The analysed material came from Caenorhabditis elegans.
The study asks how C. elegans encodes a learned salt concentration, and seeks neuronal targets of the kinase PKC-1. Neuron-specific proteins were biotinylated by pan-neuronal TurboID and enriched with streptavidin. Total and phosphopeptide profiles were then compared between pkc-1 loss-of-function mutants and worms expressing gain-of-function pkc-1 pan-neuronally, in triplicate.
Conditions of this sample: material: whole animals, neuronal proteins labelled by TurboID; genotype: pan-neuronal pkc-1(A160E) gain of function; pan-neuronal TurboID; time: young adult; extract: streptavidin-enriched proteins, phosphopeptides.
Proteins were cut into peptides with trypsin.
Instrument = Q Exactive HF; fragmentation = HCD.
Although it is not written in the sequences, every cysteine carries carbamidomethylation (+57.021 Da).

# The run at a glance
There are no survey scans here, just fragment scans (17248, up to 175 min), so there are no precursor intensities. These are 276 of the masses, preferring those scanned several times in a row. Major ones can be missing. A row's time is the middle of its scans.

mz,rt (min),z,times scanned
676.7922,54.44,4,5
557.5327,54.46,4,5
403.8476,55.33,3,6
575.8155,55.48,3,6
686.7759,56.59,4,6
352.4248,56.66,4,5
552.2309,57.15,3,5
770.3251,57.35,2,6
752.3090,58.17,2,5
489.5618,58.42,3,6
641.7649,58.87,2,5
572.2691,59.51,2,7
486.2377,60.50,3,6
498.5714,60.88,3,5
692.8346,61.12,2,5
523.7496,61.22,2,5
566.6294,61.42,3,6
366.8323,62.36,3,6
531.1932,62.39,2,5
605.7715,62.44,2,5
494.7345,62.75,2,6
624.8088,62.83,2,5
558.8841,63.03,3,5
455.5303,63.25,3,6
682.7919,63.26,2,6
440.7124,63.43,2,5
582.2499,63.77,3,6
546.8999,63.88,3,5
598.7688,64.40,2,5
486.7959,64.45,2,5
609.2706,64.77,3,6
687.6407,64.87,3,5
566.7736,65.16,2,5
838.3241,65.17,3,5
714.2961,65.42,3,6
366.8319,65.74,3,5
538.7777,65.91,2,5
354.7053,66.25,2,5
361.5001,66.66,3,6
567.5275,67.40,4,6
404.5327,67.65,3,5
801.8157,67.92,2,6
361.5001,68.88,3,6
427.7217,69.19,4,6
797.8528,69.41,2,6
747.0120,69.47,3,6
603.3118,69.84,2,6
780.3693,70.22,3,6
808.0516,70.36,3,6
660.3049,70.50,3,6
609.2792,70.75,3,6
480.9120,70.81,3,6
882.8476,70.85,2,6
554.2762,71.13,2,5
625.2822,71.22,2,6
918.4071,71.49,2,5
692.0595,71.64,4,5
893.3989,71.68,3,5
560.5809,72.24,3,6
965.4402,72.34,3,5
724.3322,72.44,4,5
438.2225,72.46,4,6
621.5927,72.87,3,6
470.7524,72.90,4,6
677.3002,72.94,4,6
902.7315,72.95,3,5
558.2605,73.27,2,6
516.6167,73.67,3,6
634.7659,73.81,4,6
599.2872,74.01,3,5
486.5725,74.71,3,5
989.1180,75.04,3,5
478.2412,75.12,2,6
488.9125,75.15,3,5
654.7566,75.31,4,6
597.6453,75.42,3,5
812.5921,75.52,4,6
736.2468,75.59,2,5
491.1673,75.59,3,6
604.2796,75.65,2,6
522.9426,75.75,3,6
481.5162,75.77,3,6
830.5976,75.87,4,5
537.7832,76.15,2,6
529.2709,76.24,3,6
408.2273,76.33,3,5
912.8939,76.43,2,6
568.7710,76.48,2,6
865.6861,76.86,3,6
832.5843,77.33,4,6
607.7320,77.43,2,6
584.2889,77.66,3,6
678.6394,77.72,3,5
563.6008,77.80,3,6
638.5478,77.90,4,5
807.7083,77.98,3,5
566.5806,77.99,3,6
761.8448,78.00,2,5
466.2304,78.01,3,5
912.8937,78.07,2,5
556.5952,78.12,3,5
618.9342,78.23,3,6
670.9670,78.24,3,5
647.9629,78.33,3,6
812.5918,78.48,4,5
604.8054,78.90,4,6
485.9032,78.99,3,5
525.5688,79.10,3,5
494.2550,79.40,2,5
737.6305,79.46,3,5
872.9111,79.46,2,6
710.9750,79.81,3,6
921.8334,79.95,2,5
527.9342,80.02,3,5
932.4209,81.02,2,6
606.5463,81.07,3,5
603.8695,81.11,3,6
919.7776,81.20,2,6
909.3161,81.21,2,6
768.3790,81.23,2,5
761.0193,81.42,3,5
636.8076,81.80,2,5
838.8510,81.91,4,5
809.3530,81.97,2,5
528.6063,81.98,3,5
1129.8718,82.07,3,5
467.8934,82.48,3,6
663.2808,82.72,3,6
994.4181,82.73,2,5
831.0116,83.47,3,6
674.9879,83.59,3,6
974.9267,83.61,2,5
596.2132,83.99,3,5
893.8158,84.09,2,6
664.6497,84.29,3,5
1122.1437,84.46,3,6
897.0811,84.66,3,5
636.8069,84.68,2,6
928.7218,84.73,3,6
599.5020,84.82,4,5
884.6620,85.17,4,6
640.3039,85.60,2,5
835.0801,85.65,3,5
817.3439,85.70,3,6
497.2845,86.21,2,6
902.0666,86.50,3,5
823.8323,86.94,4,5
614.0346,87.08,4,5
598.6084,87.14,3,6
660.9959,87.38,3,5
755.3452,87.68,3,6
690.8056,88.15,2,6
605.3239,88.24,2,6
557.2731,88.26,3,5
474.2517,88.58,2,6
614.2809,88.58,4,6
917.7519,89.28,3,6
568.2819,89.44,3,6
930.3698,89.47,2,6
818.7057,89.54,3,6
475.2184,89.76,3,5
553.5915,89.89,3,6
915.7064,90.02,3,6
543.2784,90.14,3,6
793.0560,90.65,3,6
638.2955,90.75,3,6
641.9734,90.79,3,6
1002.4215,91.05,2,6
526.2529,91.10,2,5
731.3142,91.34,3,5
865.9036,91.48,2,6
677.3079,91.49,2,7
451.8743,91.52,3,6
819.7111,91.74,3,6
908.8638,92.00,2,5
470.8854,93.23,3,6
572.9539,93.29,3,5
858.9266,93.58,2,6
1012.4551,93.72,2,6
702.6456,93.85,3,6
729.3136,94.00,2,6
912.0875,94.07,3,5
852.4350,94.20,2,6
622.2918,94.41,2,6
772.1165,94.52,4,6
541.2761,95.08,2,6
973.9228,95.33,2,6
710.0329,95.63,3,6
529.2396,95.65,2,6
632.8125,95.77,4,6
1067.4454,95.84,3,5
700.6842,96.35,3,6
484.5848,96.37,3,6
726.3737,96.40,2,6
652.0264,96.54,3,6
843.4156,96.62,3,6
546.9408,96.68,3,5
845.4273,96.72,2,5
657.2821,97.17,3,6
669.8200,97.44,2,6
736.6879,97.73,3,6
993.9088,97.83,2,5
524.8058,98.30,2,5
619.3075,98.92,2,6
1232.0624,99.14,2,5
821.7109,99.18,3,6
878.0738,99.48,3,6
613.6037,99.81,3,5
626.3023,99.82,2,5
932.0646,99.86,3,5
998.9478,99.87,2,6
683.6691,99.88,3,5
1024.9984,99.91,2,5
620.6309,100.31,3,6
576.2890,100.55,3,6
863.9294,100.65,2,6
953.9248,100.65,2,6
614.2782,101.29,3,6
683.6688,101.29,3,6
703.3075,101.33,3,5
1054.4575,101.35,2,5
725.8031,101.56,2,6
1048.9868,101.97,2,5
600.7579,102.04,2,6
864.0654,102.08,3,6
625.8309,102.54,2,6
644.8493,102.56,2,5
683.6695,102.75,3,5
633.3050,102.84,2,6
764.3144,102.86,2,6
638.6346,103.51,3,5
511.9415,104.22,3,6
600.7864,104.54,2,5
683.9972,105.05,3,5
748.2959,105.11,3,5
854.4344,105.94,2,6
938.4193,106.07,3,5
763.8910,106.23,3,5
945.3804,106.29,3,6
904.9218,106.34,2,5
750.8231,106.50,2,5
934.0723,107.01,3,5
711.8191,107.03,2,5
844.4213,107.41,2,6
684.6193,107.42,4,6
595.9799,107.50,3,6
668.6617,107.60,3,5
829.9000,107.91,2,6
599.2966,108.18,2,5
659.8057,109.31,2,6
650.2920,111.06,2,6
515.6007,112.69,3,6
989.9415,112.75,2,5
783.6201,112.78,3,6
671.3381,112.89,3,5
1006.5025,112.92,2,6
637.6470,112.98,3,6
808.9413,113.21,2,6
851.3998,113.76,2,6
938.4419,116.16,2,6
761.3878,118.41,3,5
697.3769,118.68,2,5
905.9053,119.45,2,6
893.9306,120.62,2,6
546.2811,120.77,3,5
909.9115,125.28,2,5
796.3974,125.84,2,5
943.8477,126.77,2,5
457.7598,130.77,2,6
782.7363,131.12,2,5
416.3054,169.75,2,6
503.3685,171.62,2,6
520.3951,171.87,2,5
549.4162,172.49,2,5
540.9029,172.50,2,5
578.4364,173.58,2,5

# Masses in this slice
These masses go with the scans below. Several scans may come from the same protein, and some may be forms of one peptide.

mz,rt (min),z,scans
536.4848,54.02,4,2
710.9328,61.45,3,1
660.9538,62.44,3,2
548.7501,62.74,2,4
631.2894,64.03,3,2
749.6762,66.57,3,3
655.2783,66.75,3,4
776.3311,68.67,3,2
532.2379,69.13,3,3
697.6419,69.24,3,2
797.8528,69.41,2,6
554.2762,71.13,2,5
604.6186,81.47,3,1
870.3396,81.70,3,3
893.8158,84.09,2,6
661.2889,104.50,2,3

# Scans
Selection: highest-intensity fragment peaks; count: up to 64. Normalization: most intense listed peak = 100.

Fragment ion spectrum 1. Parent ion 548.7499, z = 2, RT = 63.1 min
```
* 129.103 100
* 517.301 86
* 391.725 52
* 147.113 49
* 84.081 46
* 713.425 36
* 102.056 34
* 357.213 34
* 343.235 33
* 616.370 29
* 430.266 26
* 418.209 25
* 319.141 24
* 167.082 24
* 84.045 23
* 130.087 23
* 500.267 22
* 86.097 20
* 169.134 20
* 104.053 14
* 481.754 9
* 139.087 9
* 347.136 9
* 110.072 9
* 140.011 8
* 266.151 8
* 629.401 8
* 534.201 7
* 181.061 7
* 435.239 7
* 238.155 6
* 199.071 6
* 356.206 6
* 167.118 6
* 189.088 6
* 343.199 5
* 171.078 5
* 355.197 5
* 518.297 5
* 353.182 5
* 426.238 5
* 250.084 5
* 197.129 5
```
Top hit: ESS[+79.9663]PVSSPVK
Posterior probability: 90%
Other contenders: ES[+79.9663]SPVSSPVK 10%
Positional isomers that this scan does not fully resolve.
Protein: Uncharacterized protein F15G9.1 (F15G9.1, Q10033)
Fragment ions under the best match:
```
* 129.103 100 y1-H2O
* 517.301 86 y5
* 391.725 52 y8-H3PO4++
* 147.113 49 y1
* 84.081 46 imm. K-NH3
* 713.425 36 y7
* 102.056 34 a1
* 357.213 34 y7++
* 343.235 33 y3
* 616.370 29 y6
* 430.266 26 y4
* 418.209 25 n/a
* 319.141 24 n/a
* 167.082 24 n/a
* 84.045 23 imm. E-H2O
* 130.087 23 y1-NH3
* 500.267 22 y5-NH3
* 86.097 20 n/a
* 169.134 20 internal PV-CO
* 104.053 14 n/a
* 481.754 9 n/a
* 139.087 9 n/a
* 347.136 9 n/a
* 110.072 9 n/a
* 140.011 8 n/a
* 266.151 8 n/a
* 629.401 8 n/a
* 534.201 7 n/a
* 181.061 7 n/a
* 435.239 7 y9-H3PO4++
* 238.155 6 n/a
* 199.071 6 b2-H2O
* 356.206 6 n/a
* 167.118 6 n/a
* 189.088 6 a2
* 343.199 5 n/a
* 171.078 5 n/a
* 355.197 5 n/a
* 518.297 5 n/a
* 353.182 5 n/a
* 426.238 5 n/a
* 250.084 5 n/a
* 197.129 5 internal PV
```

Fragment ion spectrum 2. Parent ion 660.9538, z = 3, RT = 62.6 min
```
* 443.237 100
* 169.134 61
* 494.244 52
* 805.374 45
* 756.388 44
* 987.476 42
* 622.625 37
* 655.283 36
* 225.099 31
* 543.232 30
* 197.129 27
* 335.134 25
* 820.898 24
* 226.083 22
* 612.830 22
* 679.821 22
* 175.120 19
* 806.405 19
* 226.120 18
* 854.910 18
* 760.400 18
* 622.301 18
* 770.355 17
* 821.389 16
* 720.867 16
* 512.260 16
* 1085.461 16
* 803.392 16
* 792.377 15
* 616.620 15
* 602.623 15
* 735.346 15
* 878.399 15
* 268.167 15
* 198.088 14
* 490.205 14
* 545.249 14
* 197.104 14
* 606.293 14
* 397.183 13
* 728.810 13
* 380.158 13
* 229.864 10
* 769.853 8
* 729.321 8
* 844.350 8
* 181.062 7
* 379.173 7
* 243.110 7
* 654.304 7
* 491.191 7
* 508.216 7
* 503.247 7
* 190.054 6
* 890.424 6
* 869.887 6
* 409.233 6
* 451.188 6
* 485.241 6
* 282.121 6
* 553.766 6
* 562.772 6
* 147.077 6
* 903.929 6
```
Top hit: QNGPQFSHPSGPHS[+79.9663]PGNR
Posterior probability: 99%
Other contenders: none
Protein: Protein PAT1 homolog 1 (patr-1, Q20374)
Fragment ions:
```
* 443.237 100 y4
* 169.134 61 n/a
* 494.244 52 y10-H3PO4++
* 805.374 45 n/a
* 756.388 44 n/a
* 987.476 42 y10-H3PO4
* 622.625 37 n/a
* 655.283 36 y12++
* 225.099 31 b2-H2O
* 543.232 30 y10++
* 197.129 27 n/a
* 335.134 25 n/a
* 820.898 24 y16-H3PO4++
* 226.083 22 b2-NH3
* 612.830 22 n/a
* 679.821 22 y13-H3PO4++
* 175.120 19 y1
* 806.405 19 n/a
* 226.120 18 internal PQ
* 854.910 18 n/a
* 760.400 18 n/a
* 622.301 18 n/a
* 770.355 17 n/a
* 821.389 16 n/a
* 720.867 16 n/a
* 512.260 16 y5-H3PO4
* 1085.461 16 y10
* 803.392 16 y8-H3PO4
* 792.377 15 y15-H3PO4++
* 616.620 15 n/a
* 602.623 15 n/a
* 735.346 15 n/a
* 878.399 15 b8-H2O
* 268.167 15 n/a
* 198.088 14 n/a
* 490.205 14 n/a
* 545.249 14 n/a
* 197.104 14 n/a
* 606.293 14 y12-H3PO4++
* 397.183 13 b4
* 728.810 13 y13++
* 380.158 13 b4-NH3
* 229.864 10 n/a
* 769.853 8 n/a
* 729.321 8 n/a
* 844.350 8 y7
* 181.062 7 n/a
* 379.173 7 b4-H2O
* 243.110 7 b2
* 654.304 7 b6-H2O
* 491.191 7 n/a
* 508.216 7 b5-NH3
* 503.247 7 n/a
* 190.054 6 n/a
* 890.424 6 y9-H3PO4
* 869.887 6 y16++
* 409.233 6 n/a
* 451.188 6 y8++
* 485.241 6 n/a
* 282.121 6 b3-H2O
* 553.766 6 n/a
* 562.772 6 y11-H3PO4++
* 147.077 6 n/a
* 903.929 6 n/a
```

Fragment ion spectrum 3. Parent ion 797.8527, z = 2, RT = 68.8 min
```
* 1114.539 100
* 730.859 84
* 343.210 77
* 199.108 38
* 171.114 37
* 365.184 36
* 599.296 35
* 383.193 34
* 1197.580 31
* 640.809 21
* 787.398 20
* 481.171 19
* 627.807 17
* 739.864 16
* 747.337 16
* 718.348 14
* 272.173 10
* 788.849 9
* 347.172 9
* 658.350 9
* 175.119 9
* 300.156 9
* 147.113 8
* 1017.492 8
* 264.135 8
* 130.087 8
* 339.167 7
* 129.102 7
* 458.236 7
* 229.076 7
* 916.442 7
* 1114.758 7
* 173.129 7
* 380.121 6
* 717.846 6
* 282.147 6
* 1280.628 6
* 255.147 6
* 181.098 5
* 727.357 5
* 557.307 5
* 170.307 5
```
Top hit: TPTT[+79.9663]PTEETVDAPR
Posterior probability: 99%
Other contenders: none
Protein: Uncharacterized protein F15G9.1 (F15G9.1, Q10033)
Fragment ions:
```
* 1114.539 100 y10
* 730.859 84 n/a
* 343.210 77 y3
* 199.108 38 b2
* 171.114 37 a2
* 365.184 36 n/a
* 599.296 35 y11-H3PO4++
* 383.193 34 b4-H3PO4
* 1197.580 31 y11-H3PO4
* 640.809 21 n/a
* 787.398 20 y7
* 481.171 19 b4
* 627.807 17 n/a
* 739.864 16 n/a
* 747.337 16 y13++
* 718.348 14 n/a
* 272.173 10 y2
* 788.849 9 precursor-H2O++
* 347.172 9 n/a
* 658.350 9 y6
* 175.119 9 y1
* 300.156 9 b3
* 147.113 8 n/a
* 1017.492 8 y9
* 264.135 8 n/a
* 130.087 8 n/a
* 339.167 7 n/a
* 129.102 7 n/a
* 458.236 7 y4
* 229.076 7 n/a
* 916.442 7 y8
* 1114.758 7 n/a
* 173.129 7 n/a
* 380.121 6 internal PTT[+79.9663]
* 717.846 6 n/a
* 282.147 6 b3-H2O
* 1280.628 6 n/a
* 255.147 6 y2-NH3
* 181.098 5 b2-H2O
* 727.357 5 n/a
* 557.307 5 y5
* 170.307 5 n/a
```

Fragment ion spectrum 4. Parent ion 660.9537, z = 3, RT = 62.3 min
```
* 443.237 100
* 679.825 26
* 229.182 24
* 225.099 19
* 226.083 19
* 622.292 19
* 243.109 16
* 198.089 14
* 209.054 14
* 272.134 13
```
Top hit: QNGPQFSHPSGPHS[+79.9663]PGNR
Posterior probability: 45%
Other contenders: QNGPQFS[+79.9663]HPSGPHSPGNR 5%; QNGPQFSHPS[+79.9663]GPHSPGNR 5%; something else 45%
Positional isomers that this scan does not fully resolve.
Protein: Protein PAT1 homolog 1 (patr-1, Q20374), if the peptide is right
Fragment ions under the best match:
```
* 443.237 100 y4
* 679.825 26 y13-H3PO4++
* 229.182 24 n/a
* 225.099 19 b2-H2O
* 226.083 19 b2-NH3
* 622.292 19 n/a
* 243.109 16 b2
* 198.089 14 n/a
* 209.054 14 n/a
* 272.134 13 a3
```

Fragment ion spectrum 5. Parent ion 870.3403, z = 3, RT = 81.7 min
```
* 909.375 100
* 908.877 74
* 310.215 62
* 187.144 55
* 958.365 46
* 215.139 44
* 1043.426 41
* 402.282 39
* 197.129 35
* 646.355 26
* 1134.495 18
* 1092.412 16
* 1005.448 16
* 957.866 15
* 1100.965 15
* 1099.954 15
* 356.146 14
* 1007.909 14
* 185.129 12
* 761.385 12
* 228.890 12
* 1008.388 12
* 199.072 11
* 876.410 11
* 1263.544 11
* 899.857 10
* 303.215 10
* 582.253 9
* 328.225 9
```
Top hit: LTLAS[+79.9663]EPEES[+79.9663]EEEEDDEDVRK
Posterior probability: 99%
Other contenders: none
Protein: Uncharacterized protein F15G9.1 (F15G9.1, Q10033)
Fragment ions:
```
* 909.375 100 y15-H3PO4++ M+1
* 908.877 74 y15-H3PO4++
* 310.215 62 b3-H2O
* 187.144 55 a2
* 958.365 46 n/a
* 215.139 44 b2
* 1043.426 41 n/a
* 402.282 39 y3
* 197.129 35 b2-H2O
* 646.355 26 y5
* 1134.495 18 y9
* 1092.412 16 y18-H3PO4++
* 1005.448 16 y8
* 957.866 15 y15++
* 1100.965 15 n/a
* 1099.954 15 n/a
* 356.146 14 internal EPE
* 1007.909 14 n/a
* 185.129 12 internal LA
* 761.385 12 y6
* 228.890 12 n/a
* 1008.388 12 n/a
* 199.072 11 n/a
* 876.410 11 y7
* 1263.544 11 y10
* 899.857 10 n/a
* 303.215 10 y2
* 582.253 9 n/a
* 328.225 9 b3
```

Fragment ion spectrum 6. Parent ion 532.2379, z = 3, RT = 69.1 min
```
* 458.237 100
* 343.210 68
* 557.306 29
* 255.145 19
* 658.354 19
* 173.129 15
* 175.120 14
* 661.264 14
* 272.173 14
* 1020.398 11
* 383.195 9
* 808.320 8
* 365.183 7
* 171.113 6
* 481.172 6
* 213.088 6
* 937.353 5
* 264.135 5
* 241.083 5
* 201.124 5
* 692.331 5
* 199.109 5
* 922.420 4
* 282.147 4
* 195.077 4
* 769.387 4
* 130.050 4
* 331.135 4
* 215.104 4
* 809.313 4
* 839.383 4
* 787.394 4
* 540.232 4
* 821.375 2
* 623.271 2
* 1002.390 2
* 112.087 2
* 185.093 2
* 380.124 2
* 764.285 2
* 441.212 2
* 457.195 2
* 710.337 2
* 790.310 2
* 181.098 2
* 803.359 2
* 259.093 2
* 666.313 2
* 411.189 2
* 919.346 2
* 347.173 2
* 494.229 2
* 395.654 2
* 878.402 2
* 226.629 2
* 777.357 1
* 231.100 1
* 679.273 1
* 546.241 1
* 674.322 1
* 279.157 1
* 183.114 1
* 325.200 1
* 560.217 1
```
Top hit: T[+79.9663]PTTPTEETVDAPR
Posterior probability: 45%
Other contenders: TPT[+79.9663]TPTEETVDAPR 45%; TPTT[+79.9663]PTEETVDAPR 5%
Positional isomers that this scan does not fully resolve.
Protein: Uncharacterized protein F15G9.1 (F15G9.1, Q10033)
Fragment ions under the best match:
```
* 458.237 100 y4
* 343.210 68 y3
* 557.306 29 y5
* 255.145 19 y2-NH3
* 658.354 19 y6
* 173.129 15 internal TV-CO
* 175.120 14 y1
* 661.264 14 b6-H2O
* 272.173 14 y2
* 1020.398 11 b9-H2O
* 383.195 9 b4-H3PO4
* 808.320 8 b7
* 365.183 7 n/a
* 171.113 6 internal PT-CO
* 481.172 6 b4
* 213.088 6 internal TE-H2O
* 937.353 5 b8
* 264.135 5 n/a
* 241.083 5 internal EE-H2O
* 201.124 5 internal TV
* 692.331 5 n/a
* 199.109 5 internal PT
* 922.420 4 n/a
* 282.147 4 b3-H3PO4
* 195.077 4 n/a
* 769.387 4 y7-H2O
* 130.050 4 n/a
* 331.135 4 n/a
* 215.104 4 internal VD
* 809.313 4 n/a
* 839.383 4 b8-H3PO4
* 787.394 4 y7
* 540.232 4 n/a
* 821.375 2 n/a
* 623.271 2 n/a
* 1002.390 2 n/a
* 112.087 2 imm. R-NH3
* 185.093 2 n/a
* 380.124 2 b3
* 764.285 2 n/a
* 441.212 2 y4-NH3
* 457.195 2 internal PTEE
* 710.337 2 b7-H3PO4
* 790.310 2 b7-H2O
* 181.098 2 b2-H3PO4
* 803.359 2 n/a
* 259.093 2 internal EE
* 666.313 2 n/a
* 411.189 2 n/a
* 919.346 2 b8-H2O
* 347.173 2 n/a
* 494.229 2 n/a
* 395.654 2 n/a
* 878.402 2 n/a
* 226.629 2 n/a
* 777.357 1 n/a
* 231.100 1 internal TE
* 679.273 1 b6
* 546.241 1 n/a
* 674.322 1 n/a
* 279.157 1 y5++
* 183.114 1 internal TV-H2O
* 325.200 1 y3-H2O
* 560.217 1 b5-H2O
```

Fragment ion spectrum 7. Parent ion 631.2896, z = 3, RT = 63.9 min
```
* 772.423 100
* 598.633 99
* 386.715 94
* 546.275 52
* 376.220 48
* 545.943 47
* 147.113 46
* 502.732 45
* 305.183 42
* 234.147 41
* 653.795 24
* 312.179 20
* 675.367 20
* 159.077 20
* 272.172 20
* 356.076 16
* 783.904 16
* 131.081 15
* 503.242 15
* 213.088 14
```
Top hit: SAS[+79.9663]HDRTPSTPDAIAASK
Posterior probability: 40%
Other contenders: SASHDRT[+79.9663]PSTPDAIAASK 25%; S[+79.9663]ASHDRTPSTPDAIAASK 10%; SASHDRTPST[+79.9663]PDAIAASK 10%; something else 15%
Positional isomers that this scan does not fully resolve.
Protein: Zf-C3H1 domain-containing protein (CELE_F53C11.5, Q93763), if the peptide is right
Fragment ions under the best match:
```
* 772.423 100 y8
* 598.633 99 precursor-H3PO4+++
* 386.715 94 y8++
* 546.275 52 n/a
* 376.220 48 y4
* 545.943 47 n/a
* 147.113 46 y1
* 502.732 45 n/a
* 305.183 42 y3
* 234.147 41 y2
* 653.795 24 n/a
* 312.179 20 n/a
* 675.367 20 y7
* 159.077 20 b2
* 272.172 20 n/a
* 356.076 16 n/a
* 783.904 16 y15++
* 131.081 15 a2
* 503.242 15 n/a
* 213.088 14 internal PD
```

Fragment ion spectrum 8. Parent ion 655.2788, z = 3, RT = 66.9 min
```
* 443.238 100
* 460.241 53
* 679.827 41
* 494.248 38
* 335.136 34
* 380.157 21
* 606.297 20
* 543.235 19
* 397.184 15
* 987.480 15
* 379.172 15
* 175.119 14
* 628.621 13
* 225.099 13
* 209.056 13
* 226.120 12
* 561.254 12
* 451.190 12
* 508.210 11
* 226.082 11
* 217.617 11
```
Relative to scan 2, this peptide measures about 17.03 Da lighter. The peaks in common include scan 2's y1, y4, y8++ and y10++. Moved by the same mass: that scan's b2 to 226.082, b4 to 380.157.
Top hit: [-17.0265]-QNGPQFSHPSGPHS[+79.9663]PGNR
Posterior probability: 85%
Other contenders: something else 15%
Protein: Protein PAT1 homolog 1 (patr-1, Q20374)
Fragment ions:
```
* 443.238 100 y4
* 460.241 53 n/a
* 679.827 41 y13-H3PO4++
* 494.248 38 y10-H3PO4++
* 335.136 34 n/a
* 380.157 21 b4
* 606.297 20 y12-H3PO4++
* 543.235 19 y10++
* 397.184 15 internal NGPQ
* 987.480 15 y10-H3PO4
* 379.172 15 internal HPSG
* 175.119 14 y1
* 628.621 13 n/a
* 225.099 13 internal SH
* 209.056 13 b2-NH3
* 226.120 12 internal PQ
* 561.254 12 n/a
* 451.190 12 y8++
* 508.210 11 b5
* 226.082 11 b2
* 217.617 11 n/a
```

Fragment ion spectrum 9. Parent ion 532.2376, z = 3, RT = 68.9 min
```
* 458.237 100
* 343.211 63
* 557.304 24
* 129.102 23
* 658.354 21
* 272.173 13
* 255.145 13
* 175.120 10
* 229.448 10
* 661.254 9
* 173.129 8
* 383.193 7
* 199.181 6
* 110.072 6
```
The same neutral mass as scan 3, at another charge and at about the same time. A modification may sit on another residue here, which would move the fragments between the two sites. The peaks in common include scan 3's y1, y2, y3, y4, y5 and y6.
Top hit: T[+79.9663]PTTPTEETVDAPR
Posterior probability: 60%
Other contenders: TPTT[+79.9663]PTEETVDAPR 25%; TPT[+79.9663]TPTEETVDAPR 10%
Positional isomers that this scan does not fully resolve.
Protein: Uncharacterized protein F15G9.1 (F15G9.1, Q10033)
Fragment ions under the best match:
```
* 458.237 100 y4
* 343.211 63 y3
* 557.304 24 y5
* 129.102 23 n/a
* 658.354 21 y6
* 272.173 13 y2
* 255.145 13 y2-NH3
* 175.120 10 y1
* 229.448 10 n/a
* 661.254 9 n/a
* 173.129 8 n/a
* 383.193 7 b4-H3PO4
* 199.181 6 n/a
* 110.072 6 n/a
```

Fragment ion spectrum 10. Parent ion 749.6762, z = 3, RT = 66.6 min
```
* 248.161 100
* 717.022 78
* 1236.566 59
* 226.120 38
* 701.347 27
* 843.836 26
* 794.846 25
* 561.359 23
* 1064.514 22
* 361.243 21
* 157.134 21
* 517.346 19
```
Top hit: RTSSGS[+79.9663]LNKGDSEDGDVTLTK
Posterior probability: 25%
Other contenders: RTSS[+79.9663]GSLNKGDSEDGDVTLTK 25%; RTS[+79.9663]SGSLNKGDSEDGDVTLTK 25%; RT[+79.9663]SSGSLNKGDSEDGDVTLTK 15%
Positional isomers that this scan does not fully resolve.
Protein: Calcium-dependent secretion activator (unc-31, Q23658)
Fragment ions under the best match:
```
* 248.161 100 y2
* 717.022 78 precursor-H3PO4+++
* 1236.566 59 y12
* 226.120 38 n/a
* 701.347 27 n/a
* 843.836 26 b16++
* 794.846 25 b16-H3PO4++
* 561.359 23 y5
* 1064.514 22 y10
* 361.243 21 y3
* 157.134 21 n/a
* 517.346 19 n/a
```

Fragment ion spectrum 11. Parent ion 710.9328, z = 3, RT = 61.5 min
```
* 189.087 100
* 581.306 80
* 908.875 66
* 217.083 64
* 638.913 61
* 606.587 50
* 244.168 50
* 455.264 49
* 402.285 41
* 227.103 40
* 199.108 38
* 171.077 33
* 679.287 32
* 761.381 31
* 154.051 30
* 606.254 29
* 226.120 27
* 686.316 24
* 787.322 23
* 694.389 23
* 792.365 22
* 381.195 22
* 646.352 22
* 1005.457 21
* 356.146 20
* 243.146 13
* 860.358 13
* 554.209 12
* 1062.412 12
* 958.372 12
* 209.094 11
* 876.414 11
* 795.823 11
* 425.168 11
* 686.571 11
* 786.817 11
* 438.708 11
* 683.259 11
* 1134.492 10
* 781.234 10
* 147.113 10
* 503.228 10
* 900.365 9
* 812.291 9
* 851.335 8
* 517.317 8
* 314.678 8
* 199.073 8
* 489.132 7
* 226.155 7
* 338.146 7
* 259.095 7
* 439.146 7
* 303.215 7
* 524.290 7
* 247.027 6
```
Compared with scan 5, the neutral mass is about 478.22 Da lighter. The peaks in common include scan 5's y2, y3, y5, y6, y7, y8 and y9.
Top hit: SEPEES[+79.9663]EEEEDDEDVRK
Posterior probability: 99%
Other contenders: none
Protein: Uncharacterized protein F15G9.1 (F15G9.1, Q10033)
Fragment ions:
```
* 189.087 100 a2
* 581.306 80 n/a
* 908.875 66 y15-H3PO4++
* 217.083 64 b2
* 638.913 61 y15+++
* 606.587 50 n/a
* 244.168 50 n/a
* 455.264 49 n/a
* 402.285 41 y3
* 227.103 40 n/a
* 199.108 38 n/a
* 171.077 33 n/a
* 679.287 32 n/a
* 761.381 31 y6
* 154.051 30 n/a
* 606.254 29 n/a
* 226.120 27 n/a
* 686.316 24 n/a
* 787.322 23 n/a
* 694.389 23 n/a
* 792.365 22 n/a
* 381.195 22 y6++
* 646.352 22 y5
* 1005.457 21 y8
* 356.146 20 internal EPE
* 243.146 13 n/a
* 860.358 13 y14-H3PO4++
* 554.209 12 b5-H2O
* 1062.412 12 n/a
* 958.372 12 n/a
* 209.094 11 n/a
* 876.414 11 y7
* 795.823 11 y13-H3PO4++
* 425.168 11 b4-H2O
* 686.571 11 n/a
* 786.817 11 n/a
* 438.708 11 y7++
* 683.259 11 n/a
* 1134.492 10 y9
* 781.234 10 internal PEES[+79.9663]EE
* 147.113 10 y1
* 503.228 10 y8++
* 900.365 9 n/a
* 812.291 9 n/a
* 851.335 8 n/a
* 517.317 8 y4
* 314.678 8 y5-H2O++
* 199.073 8 b2-H2O
* 489.132 7 n/a
* 226.155 7 n/a
* 338.146 7 n/a
* 259.095 7 n/a
* 439.146 7 n/a
* 303.215 7 y2
* 524.290 7 n/a
* 247.027 6 n/a
```

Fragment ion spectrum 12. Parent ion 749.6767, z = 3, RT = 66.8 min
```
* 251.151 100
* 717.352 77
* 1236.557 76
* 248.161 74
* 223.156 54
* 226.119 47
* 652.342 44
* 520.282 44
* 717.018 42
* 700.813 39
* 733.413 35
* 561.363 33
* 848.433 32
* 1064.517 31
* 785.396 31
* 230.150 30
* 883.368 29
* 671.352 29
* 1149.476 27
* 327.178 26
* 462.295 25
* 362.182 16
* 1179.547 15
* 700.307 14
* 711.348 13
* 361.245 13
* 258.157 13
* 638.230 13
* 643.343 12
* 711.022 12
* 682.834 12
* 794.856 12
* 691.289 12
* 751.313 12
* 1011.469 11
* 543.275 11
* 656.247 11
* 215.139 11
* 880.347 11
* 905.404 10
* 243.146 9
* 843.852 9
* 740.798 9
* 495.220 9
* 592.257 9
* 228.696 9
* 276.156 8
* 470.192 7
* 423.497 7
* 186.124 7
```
Top hit: RTS[+79.9663]SGSLNKGDSEDGDVTLTK
Posterior probability: 60%
Other contenders: RTSS[+79.9663]GSLNKGDSEDGDVTLTK 30%
Positional isomers that this scan does not fully resolve.
Protein: Calcium-dependent secretion activator (unc-31, Q23658)
Fragment ions under the best match:
```
* 251.151 100 n/a
* 717.352 77 precursor-H3PO4+++ M+1
* 1236.557 76 y12
* 248.161 74 y2
* 223.156 54 n/a
* 226.119 47 n/a
* 652.342 44 n/a
* 520.282 44 n/a
* 717.018 42 precursor-H3PO4+++
* 700.813 39 n/a
* 733.413 35 y7
* 561.363 33 y5
* 848.433 32 y8
* 1064.517 31 y10
* 785.396 31 b8-H3PO4
* 230.150 30 y2-H2O
* 883.368 29 b8
* 671.352 29 b7-H3PO4
* 1149.476 27 n/a
* 327.178 26 b3-H3PO4
* 462.295 25 y4
* 362.182 16 n/a
* 1179.547 15 y11
* 700.307 14 b13++
* 711.348 13 n/a
* 361.245 13 y3
* 258.157 13 b2
* 638.230 13 b6-H2O
* 643.343 12 n/a
* 711.022 12 n/a
* 682.834 12 y13++
* 794.856 12 b16-H3PO4++
* 691.289 12 b13-H2O++
* 751.313 12 b7-H2O
* 1011.469 11 b9
* 543.275 11 b11-H3PO4++
* 656.247 11 b6
* 215.139 11 internal TL
* 880.347 11 n/a
* 905.404 10 n/a
* 243.146 9 internal NK
* 843.852 9 n/a
* 740.798 9 n/a
* 495.220 9 n/a
* 592.257 9 b11++
* 228.696 9 n/a
* 276.156 8 n/a
* 470.192 7 n/a
* 423.497 7 n/a
* 186.124 7 internal KG
```

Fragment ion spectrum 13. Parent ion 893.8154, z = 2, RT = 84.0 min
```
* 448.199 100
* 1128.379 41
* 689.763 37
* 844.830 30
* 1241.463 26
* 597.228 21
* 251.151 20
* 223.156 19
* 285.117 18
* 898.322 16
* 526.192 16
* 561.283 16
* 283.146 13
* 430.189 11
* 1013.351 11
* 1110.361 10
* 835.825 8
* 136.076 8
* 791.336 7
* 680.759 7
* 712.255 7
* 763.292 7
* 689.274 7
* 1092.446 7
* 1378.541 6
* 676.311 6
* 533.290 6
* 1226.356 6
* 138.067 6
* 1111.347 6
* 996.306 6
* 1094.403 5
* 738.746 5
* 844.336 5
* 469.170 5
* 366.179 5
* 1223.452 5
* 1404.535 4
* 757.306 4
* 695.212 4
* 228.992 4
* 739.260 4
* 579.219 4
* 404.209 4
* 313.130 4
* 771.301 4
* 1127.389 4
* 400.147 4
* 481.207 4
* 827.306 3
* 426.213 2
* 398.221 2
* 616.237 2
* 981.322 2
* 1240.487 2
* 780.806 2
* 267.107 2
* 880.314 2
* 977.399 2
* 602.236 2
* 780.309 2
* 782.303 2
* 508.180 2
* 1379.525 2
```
Top hit: no confident match

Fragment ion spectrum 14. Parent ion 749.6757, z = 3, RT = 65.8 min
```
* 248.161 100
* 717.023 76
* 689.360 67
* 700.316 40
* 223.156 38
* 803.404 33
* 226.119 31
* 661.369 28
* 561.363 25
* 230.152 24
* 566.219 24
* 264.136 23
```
Top hit: RTSSGSLNKGDS[+79.9663]EDGDVTLTK
Posterior probability: 50%
Other contenders: RTSSGSLNKGDSEDGDVTLT[+79.9663]K 5%; something else 45%
Positional isomers that this scan does not fully resolve.
Protein: Calcium-dependent secretion activator (unc-31, Q23658), if the peptide is right
Fragment ions under the best match:
```
* 248.161 100 y2
* 717.023 76 precursor-H3PO4+++
* 689.360 67 b7
* 700.316 40 n/a
* 223.156 38 n/a
* 803.404 33 b8
* 226.119 31 n/a
* 661.369 28 n/a
* 561.363 25 y5
* 230.152 24 y2-H2O
* 566.219 24 n/a
* 264.136 23 n/a
```

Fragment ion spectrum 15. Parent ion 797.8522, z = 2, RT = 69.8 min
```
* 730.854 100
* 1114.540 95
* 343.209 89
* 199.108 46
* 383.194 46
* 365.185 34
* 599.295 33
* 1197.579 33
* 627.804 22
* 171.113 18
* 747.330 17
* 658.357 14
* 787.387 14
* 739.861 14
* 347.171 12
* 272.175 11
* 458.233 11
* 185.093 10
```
Same precursor as scan 3. Recurring here: scan 3's b2, y2, y3, y4, y6, y7, y10 and y13++.
Top hit: TPTT[+79.9663]PTEETVDAPR
Posterior probability: 98%
Other contenders: none
Protein: Uncharacterized protein F15G9.1 (F15G9.1, Q10033)
Fragment ions:
```
* 730.854 100 n/a
* 1114.540 95 y10
* 343.209 89 y3
* 199.108 46 b2
* 383.194 46 b4-H3PO4
* 365.185 34 n/a
* 599.295 33 y11-H3PO4++
* 1197.579 33 y11-H3PO4
* 627.804 22 n/a
* 171.113 18 a2
* 747.330 17 y13++
* 658.357 14 y6
* 787.387 14 y7
* 739.861 14 n/a
* 347.171 12 n/a
* 272.175 11 y2
* 458.233 11 y4
* 185.093 10 n/a
```

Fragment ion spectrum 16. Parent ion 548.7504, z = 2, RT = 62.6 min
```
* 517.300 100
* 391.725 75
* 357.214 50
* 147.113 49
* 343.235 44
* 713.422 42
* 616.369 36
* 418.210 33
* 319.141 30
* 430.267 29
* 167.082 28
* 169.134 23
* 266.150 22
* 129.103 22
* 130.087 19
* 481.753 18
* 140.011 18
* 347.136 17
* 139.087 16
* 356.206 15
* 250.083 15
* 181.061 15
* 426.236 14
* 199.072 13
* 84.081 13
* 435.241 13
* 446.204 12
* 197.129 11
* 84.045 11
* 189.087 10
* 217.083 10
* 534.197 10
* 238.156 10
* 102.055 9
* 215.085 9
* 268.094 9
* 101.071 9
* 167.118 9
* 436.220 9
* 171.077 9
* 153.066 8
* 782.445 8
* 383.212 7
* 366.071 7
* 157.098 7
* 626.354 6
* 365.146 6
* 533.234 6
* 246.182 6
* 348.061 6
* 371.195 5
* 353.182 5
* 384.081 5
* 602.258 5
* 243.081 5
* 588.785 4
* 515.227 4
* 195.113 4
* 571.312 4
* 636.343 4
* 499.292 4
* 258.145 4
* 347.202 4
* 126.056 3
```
The same precursor as scan 1. Recurring here: scan 1's y1, y3, y4, y5, y6, y7 and y7++.
Top hit: ESS[+79.9663]PVSSPVK
Posterior probability: 99%
Other contenders: none
Protein: Uncharacterized protein F15G9.1 (F15G9.1, Q10033)
Fragment ions:
```
* 517.300 100 y5
* 391.725 75 y8-H3PO4++
* 357.214 50 y7++
* 147.113 49 y1
* 343.235 44 y3
* 713.422 42 y7
* 616.369 36 y6
* 418.210 33 n/a
* 319.141 30 n/a
* 430.267 29 y4
* 167.082 28 n/a
* 169.134 23 internal PV-CO
* 266.150 22 n/a
* 129.103 22 y1-H2O
* 130.087 19 y1-NH3
* 481.753 18 n/a
* 140.011 18 n/a
* 347.136 17 n/a
* 139.087 16 n/a
* 356.206 15 n/a
* 250.083 15 n/a
* 181.061 15 n/a
* 426.236 14 n/a
* 199.072 13 b2-H2O
* 84.081 13 imm. K-NH3
* 435.241 13 y9-H3PO4++
* 446.204 12 n/a
* 197.129 11 internal PV
* 84.045 11 imm. E-H2O
* 189.087 10 a2
* 217.083 10 b2
* 534.197 10 n/a
* 238.156 10 n/a
* 102.055 9 a1
* 215.085 9 n/a
* 268.094 9 n/a
* 101.071 9 n/a
* 167.118 9 n/a
* 436.220 9 n/a
* 171.077 9 n/a
* 153.066 8 n/a
* 782.445 8 y8-H3PO4
* 383.212 7 n/a
* 366.071 7 b3-H2O
* 157.098 7 n/a
* 626.354 6 n/a
* 365.146 6 n/a
* 533.234 6 n/a
* 246.182 6 y2
* 348.061 6 n/a
* 371.195 5 internal PVSS
* 353.182 5 n/a
* 384.081 5 b3
* 602.258 5 n/a
* 243.081 5 n/a
* 588.785 4 n/a
* 515.227 4 n/a
* 195.113 4 n/a
* 571.312 4 n/a
* 636.343 4 n/a
* 499.292 4 y5-H2O
* 258.145 4 n/a
* 347.202 4 n/a
* 126.056 3 n/a
```

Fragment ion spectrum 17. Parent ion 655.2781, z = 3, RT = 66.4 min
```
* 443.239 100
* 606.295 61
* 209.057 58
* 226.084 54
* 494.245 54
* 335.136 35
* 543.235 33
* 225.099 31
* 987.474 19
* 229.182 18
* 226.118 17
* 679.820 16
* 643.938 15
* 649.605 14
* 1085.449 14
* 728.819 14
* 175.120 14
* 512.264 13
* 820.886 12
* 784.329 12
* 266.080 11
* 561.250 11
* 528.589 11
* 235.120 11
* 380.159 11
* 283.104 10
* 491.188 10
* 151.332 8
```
Same precursor as scan 8. Recurring here: that scan's b2, b4, y1, y4 and y10++.
Top hit: [-17.0265]-QNGPQFSHPSGPHS[+79.9663]PGNR
Posterior probability: 99%
Other contenders: none
Protein: Protein PAT1 homolog 1 (patr-1, Q20374)
Fragment ions:
```
* 443.239 100 y4
* 606.295 61 y12-H3PO4++
* 209.057 58 b2-NH3
* 226.084 54 b2
* 494.245 54 y10-H3PO4++
* 335.136 35 n/a
* 543.235 33 y10++
* 225.099 31 internal SH
* 987.474 19 y10-H3PO4
* 229.182 18 n/a
* 226.118 17 internal PQ
* 679.820 16 y13-H3PO4++
* 643.938 15 n/a
* 649.605 14 precursor-NH3+++
* 1085.449 14 y10
* 728.819 14 y13++
* 175.120 14 y1
* 512.264 13 y5-H3PO4
* 820.886 12 y16-H3PO4++
* 784.329 12 y14-NH3++
* 266.080 11 b3-NH3
* 561.250 11 y15+++
* 528.589 11 n/a
* 235.120 11 internal HP
* 380.159 11 b4
* 283.104 10 b3
* 491.188 10 b5-NH3
* 151.332 8 n/a
```

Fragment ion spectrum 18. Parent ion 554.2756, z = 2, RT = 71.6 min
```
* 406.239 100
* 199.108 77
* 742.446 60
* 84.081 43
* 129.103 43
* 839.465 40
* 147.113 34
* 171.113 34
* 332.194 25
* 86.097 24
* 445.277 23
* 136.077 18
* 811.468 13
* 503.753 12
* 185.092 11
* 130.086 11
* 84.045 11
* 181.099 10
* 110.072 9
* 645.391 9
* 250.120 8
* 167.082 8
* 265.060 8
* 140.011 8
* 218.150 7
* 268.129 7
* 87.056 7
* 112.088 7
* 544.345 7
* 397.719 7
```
Top hit: TPS[+79.9663]PTVLNAK
Posterior probability: 99%
Other contenders: none
Protein: Uncharacterized protein F15G9.1 (F15G9.1, Q10033)
Fragment ions:
```
* 406.239 100 y8-H3PO4++
* 199.108 77 b2
* 742.446 60 y7
* 84.081 43 imm. K-NH3
* 129.103 43 y1-H2O
* 839.465 40 n/a
* 147.113 34 y1
* 171.113 34 a2
* 332.194 25 y3
* 86.097 24 imm. L/I
* 445.277 23 y4
* 136.077 18 n/a
* 811.468 13 y8-H3PO4
* 503.753 12 y9++
* 185.092 11 n/a
* 130.086 11 y1-NH3
* 84.045 11 n/a
* 181.099 10 b2-H2O
* 110.072 9 n/a
* 645.391 9 y6
* 250.120 8 n/a
* 167.082 8 n/a
* 265.060 8 internal PS[+79.9663]
* 140.011 8 n/a
* 218.150 7 y2
* 268.129 7 b3-H3PO4
* 87.056 7 imm. N
* 112.088 7 n/a
* 544.345 7 y5
* 397.719 7 n/a
```

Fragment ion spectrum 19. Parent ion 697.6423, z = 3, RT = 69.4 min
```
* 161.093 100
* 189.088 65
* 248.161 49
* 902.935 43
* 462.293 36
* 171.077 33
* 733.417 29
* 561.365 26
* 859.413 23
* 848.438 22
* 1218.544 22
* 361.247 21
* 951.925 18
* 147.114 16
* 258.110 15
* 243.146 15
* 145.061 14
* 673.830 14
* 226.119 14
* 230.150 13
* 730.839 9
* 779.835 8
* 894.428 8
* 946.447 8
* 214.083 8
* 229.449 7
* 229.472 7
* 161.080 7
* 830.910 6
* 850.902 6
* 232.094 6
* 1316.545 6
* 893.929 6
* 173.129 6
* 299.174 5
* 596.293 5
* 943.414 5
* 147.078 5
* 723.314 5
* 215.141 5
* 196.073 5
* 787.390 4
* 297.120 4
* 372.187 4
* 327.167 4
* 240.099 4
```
Top hit: TSSGSLNKGDS[+79.9663]EDGDVTLTK
Posterior probability: 99%
Other contenders: none
Protein: Calcium-dependent secretion activator (unc-31, Q23658)
Fragment ions:
```
* 161.093 100 a2
* 189.088 65 b2
* 248.161 49 y2
* 902.935 43 y18-H3PO4++
* 462.293 36 y4
* 171.077 33 b2-H2O
* 733.417 29 y7
* 561.365 26 y5
* 859.413 23 y17-H3PO4++
* 848.438 22 y8
* 1218.544 22 y12-H3PO4
* 361.247 21 y3
* 951.925 18 y18++
* 147.114 16 y1
* 258.110 15 b3-H2O
* 243.146 15 internal NK
* 145.061 14 internal SG
* 673.830 14 y13-H3PO4++
* 226.119 14 n/a
* 230.150 13 y2-H2O
* 730.839 9 y14-H3PO4++
* 779.835 8 y14++
* 894.428 8 n/a
* 946.447 8 y19-H3PO4++
* 214.083 8 internal SSG-H2O
* 229.449 7 n/a
* 229.472 7 n/a
* 161.080 7 n/a
* 830.910 6 y16-H3PO4++
* 850.902 6 n/a
* 232.094 6 internal SSG
* 1316.545 6 y12
* 893.929 6 n/a
* 173.129 6 n/a
* 299.174 5 n/a
* 596.293 5 n/a
* 943.414 5 y18-NH3++
* 147.078 5 n/a
* 723.314 5 n/a
* 215.141 5 internal TL
* 196.073 5 n/a
* 787.390 4 y15-H3PO4++
* 297.120 4 n/a
* 372.187 4 internal GSLN
* 327.167 4 n/a
* 240.099 4 n/a
```

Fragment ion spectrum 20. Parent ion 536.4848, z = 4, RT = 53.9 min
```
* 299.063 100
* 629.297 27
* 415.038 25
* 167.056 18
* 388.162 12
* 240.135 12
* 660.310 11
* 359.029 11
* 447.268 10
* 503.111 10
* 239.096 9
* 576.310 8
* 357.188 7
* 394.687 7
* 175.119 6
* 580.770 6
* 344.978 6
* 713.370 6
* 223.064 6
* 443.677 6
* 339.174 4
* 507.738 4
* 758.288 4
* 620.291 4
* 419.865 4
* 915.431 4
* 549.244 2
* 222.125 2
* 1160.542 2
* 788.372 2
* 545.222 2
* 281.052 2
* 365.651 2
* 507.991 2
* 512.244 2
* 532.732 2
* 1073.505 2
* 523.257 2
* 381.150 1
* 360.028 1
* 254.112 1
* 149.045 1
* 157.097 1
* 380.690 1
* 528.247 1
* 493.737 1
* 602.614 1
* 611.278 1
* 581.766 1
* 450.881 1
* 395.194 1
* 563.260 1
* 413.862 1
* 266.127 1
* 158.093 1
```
Top hit: [-17.0265]-QKS[+79.9663]VDHQPSSASDHESGKR
Posterior probability: 99%
Other contenders: none
Protein: Zf-C3H1 domain-containing protein (CELE_F53C11.5, Q93763)
Fragment ions:
```
* 299.063 100 n/a
* 629.297 27 y12++
* 415.038 25 n/a
* 167.056 18 n/a
* 388.162 12 n/a
* 240.135 12 b2
* 660.310 11 b6-H3PO4
* 359.029 11 n/a
* 447.268 10 y4
* 503.111 10 n/a
* 239.096 9 n/a
* 576.310 8 y5
* 357.188 7 y6++
* 394.687 7 b7-H3PO4++
* 175.119 6 y1
* 580.770 6 y11++
* 344.978 6 n/a
* 713.370 6 y6
* 223.064 6 n/a
* 443.677 6 b7++
* 339.174 4 n/a
* 507.738 4 n/a
* 758.288 4 b6
* 620.291 4 y12-H2O++
* 419.865 4 y12+++
* 915.431 4 y8
* 549.244 2 n/a
* 222.125 2 b2-H2O
* 1160.542 2 n/a
* 788.372 2 b7-H3PO4
* 545.222 2 internal PSSASD
* 281.052 2 n/a
* 365.651 2 n/a
* 507.991 2 n/a
* 512.244 2 n/a
* 532.732 2 n/a
* 1073.505 2 y10
* 523.257 2 b5-H3PO4
* 381.150 1 internal DHQ
* 360.028 1 n/a
* 254.112 1 n/a
* 149.045 1 n/a
* 157.097 1 n/a
* 380.690 1 n/a
* 528.247 1 y10-H2O++
* 493.737 1 y9++
* 602.614 1 n/a
* 611.278 1 n/a
* 581.766 1 n/a
* 450.881 1 n/a
* 395.194 1 n/a
* 563.260 1 n/a
* 413.862 1 n/a
* 266.127 1 n/a
* 158.093 1 y1-NH3
```

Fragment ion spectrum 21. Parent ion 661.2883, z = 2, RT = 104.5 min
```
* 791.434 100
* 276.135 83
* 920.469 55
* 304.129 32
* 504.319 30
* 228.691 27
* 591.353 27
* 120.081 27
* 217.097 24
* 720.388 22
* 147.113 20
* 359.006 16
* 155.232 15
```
Top hit: SS[+79.9663]FEAESPFLK
Posterior probability: 50%
Other contenders: S[+79.9663]SFEAESPFLK 50%
Positional isomers that this scan does not fully resolve.
Protein: Protein PAT1 homolog 1 (patr-1, Q20374)
Fragment ions under the best match:
```
* 791.434 100 y7
* 276.135 83 n/a
* 920.469 55 y8
* 304.129 32 b3-H3PO4
* 504.319 30 y4
* 228.691 27 n/a
* 591.353 27 y5
* 120.081 27 imm. F
* 217.097 24 n/a
* 720.388 22 y6
* 147.113 20 y1
* 359.006 16 n/a
* 155.232 15 n/a
```

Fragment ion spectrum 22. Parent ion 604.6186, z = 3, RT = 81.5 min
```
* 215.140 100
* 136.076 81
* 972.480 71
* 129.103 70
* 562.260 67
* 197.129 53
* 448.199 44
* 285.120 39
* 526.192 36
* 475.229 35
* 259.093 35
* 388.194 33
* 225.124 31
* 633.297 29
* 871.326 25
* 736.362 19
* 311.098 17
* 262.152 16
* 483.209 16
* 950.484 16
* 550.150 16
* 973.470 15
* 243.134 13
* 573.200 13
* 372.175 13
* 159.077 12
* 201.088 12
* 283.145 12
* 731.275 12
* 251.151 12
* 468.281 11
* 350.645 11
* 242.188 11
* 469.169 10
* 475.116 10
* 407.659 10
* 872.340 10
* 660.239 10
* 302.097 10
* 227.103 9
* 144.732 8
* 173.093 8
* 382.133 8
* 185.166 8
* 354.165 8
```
Top hit: EIEELKPEIASSGS[+79.9663]SR
Posterior probability: 85%
Other contenders: EIEELKPEIASSGSS[+79.9663]R 10%; EIEELKPEIASS[+79.9663]GSSR 5%
Positional isomers that this scan does not fully resolve.
Protein: Small ribosomal subunit protein RACK1 (rack-1, Q21215)
Fragment ions under the best match:
```
* 215.140 100 a2
* 136.076 81 n/a
* 972.480 71 y10-H3PO4
* 129.103 70 n/a
* 562.260 67 y6-H3PO4
* 197.129 53 n/a
* 448.199 44 n/a
* 285.120 39 n/a
* 526.192 36 n/a
* 475.229 35 y5-H3PO4
* 259.093 35 internal EE
* 388.194 33 y4-H3PO4
* 225.124 31 b2-H2O
* 633.297 29 y7-H3PO4
* 871.326 25 n/a
* 736.362 19 y14-H3PO4++
* 311.098 17 n/a
* 262.152 16 y2
* 483.209 16 b4-H2O
* 950.484 16 b8-H2O
* 550.150 16 n/a
* 973.470 15 n/a
* 243.134 13 b2
* 573.200 13 y5
* 372.175 13 b3
* 159.077 12 internal AS
* 201.088 12 n/a
* 283.145 12 n/a
* 731.275 12 y7
* 251.151 12 n/a
* 468.281 11 internal ELKP
* 350.645 11 n/a
* 242.188 11 internal LK
* 469.169 10 n/a
* 475.116 10 n/a
* 407.659 10 n/a
* 872.340 10 n/a
* 660.239 10 y6
* 302.097 10 n/a
* 227.103 9 internal PE
* 144.732 8 n/a
* 173.093 8 n/a
* 382.133 8 n/a
* 185.166 8 n/a
* 354.165 8 b3-H2O
```

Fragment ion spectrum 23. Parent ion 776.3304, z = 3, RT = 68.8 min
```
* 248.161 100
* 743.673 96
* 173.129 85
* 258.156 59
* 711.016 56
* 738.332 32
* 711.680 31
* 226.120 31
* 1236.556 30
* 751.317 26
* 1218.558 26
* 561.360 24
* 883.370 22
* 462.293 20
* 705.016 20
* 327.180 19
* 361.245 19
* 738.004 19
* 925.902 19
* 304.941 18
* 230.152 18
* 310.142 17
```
Top hit: RTS[+79.9663]S[+79.9663]GSLNKGDSEDGDVTLTK
Posterior probability: 30%
Other contenders: RTS[+79.9663]SGS[+79.9663]LNKGDSEDGDVTLTK 20%; RTS[+79.9663]SGSLNKGDS[+79.9663]EDGDVTLTK 10%; RTSS[+79.9663]GS[+79.9663]LNKGDSEDGDVTLTK 10%; something else 30%
Positional isomers that this scan does not fully resolve.
Protein: Calcium-dependent secretion activator (unc-31, Q23658), if the peptide is right
Fragment ions under the best match:
```
* 248.161 100 y2
* 743.673 96 precursor-H3PO4+++
* 173.129 85 n/a
* 258.156 59 b2
* 711.016 56 n/a
* 738.332 32 n/a
* 711.680 31 n/a
* 226.120 31 n/a
* 1236.556 30 y12
* 751.317 26 b7-H3PO4
* 1218.558 26 y12-H2O
* 561.360 24 y5
* 883.370 22 n/a
* 462.293 20 y4
* 705.016 20 n/a
* 327.180 19 b3-H3PO4
* 361.245 19 y3
* 738.004 19 n/a
* 925.902 19 n/a
* 304.941 18 n/a
* 230.152 18 y2-H2O
* 310.142 17 n/a
```

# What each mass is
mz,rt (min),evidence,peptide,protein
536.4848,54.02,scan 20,[-17.0265]-QKS[+79.9663]VDHQPSSASDHESGKR,Zf-C3H1 domain-containing protein (Q93763)
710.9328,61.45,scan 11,SEPEES[+79.9663]EEEEDDEDVRK,F15G9.1
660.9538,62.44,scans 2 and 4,QNGPQFSHPSGPHS[+79.9663]PGNR,patr-1
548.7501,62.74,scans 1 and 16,ESS[+79.9663]PVSSPVK,F15G9.1
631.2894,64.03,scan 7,SAS[+79.9663]HDRTPSTPDAIAASK (only a guess),"Zf-C3H1 domain-containing protein (Q93763), if the peptide is right"
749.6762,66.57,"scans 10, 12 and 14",RTS[+79.9663]SGSLNKGDSEDGDVTLTK (site uncertain),unc-31
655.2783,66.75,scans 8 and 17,[-17.0265]-QNGPQFSHPSGPHS[+79.9663]PGNR,patr-1
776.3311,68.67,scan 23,RTS[+79.9663]S[+79.9663]GSLNKGDSEDGDVTLTK (only a guess),"unc-31, if the peptide is right"
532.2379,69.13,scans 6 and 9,T[+79.9663]PTTPTEETVDAPR (site uncertain),F15G9.1
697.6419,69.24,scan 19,TSSGSLNKGDS[+79.9663]EDGDVTLTK,unc-31
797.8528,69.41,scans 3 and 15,TPTT[+79.9663]PTEETVDAPR,F15G9.1
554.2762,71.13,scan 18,TPS[+79.9663]PTVLNAK,F15G9.1
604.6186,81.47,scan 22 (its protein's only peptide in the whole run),EIEELKPEIASSGS[+79.9663]SR (site uncertain),rack-1 (rests on one peptide)
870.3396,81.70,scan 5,LTLAS[+79.9663]EPEES[+79.9663]EEEEDDEDVRK,F15G9.1
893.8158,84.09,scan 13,not assigned,-
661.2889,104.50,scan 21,SS[+79.9663]FEAESPFLK (site uncertain),patr-1

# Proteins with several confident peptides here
- Scans 1, 3, 5, 6, 9, 11, 15, 16 and 18: 5 peptides of Uncharacterized protein F15G9.1 (F15G9.1, Q10033). These scans cover residues 97-110, 137-157, 170-179 and 200-209 of its 279 residues.
- Scans 2, 8, 17 and 21: 2 peptides of Protein PAT1 homolog 1 (patr-1, Q20374). These scans cover residues 113-123 and 401-418 of its 833 residues. Scan 4 may belong here too.
- Scans 10, 12 and 19: 2 peptides of Calcium-dependent secretion activator (unc-31, Q23658). These scans cover residues 420-440 of its 1378 residues. Scans 14 and 23 may belong here too.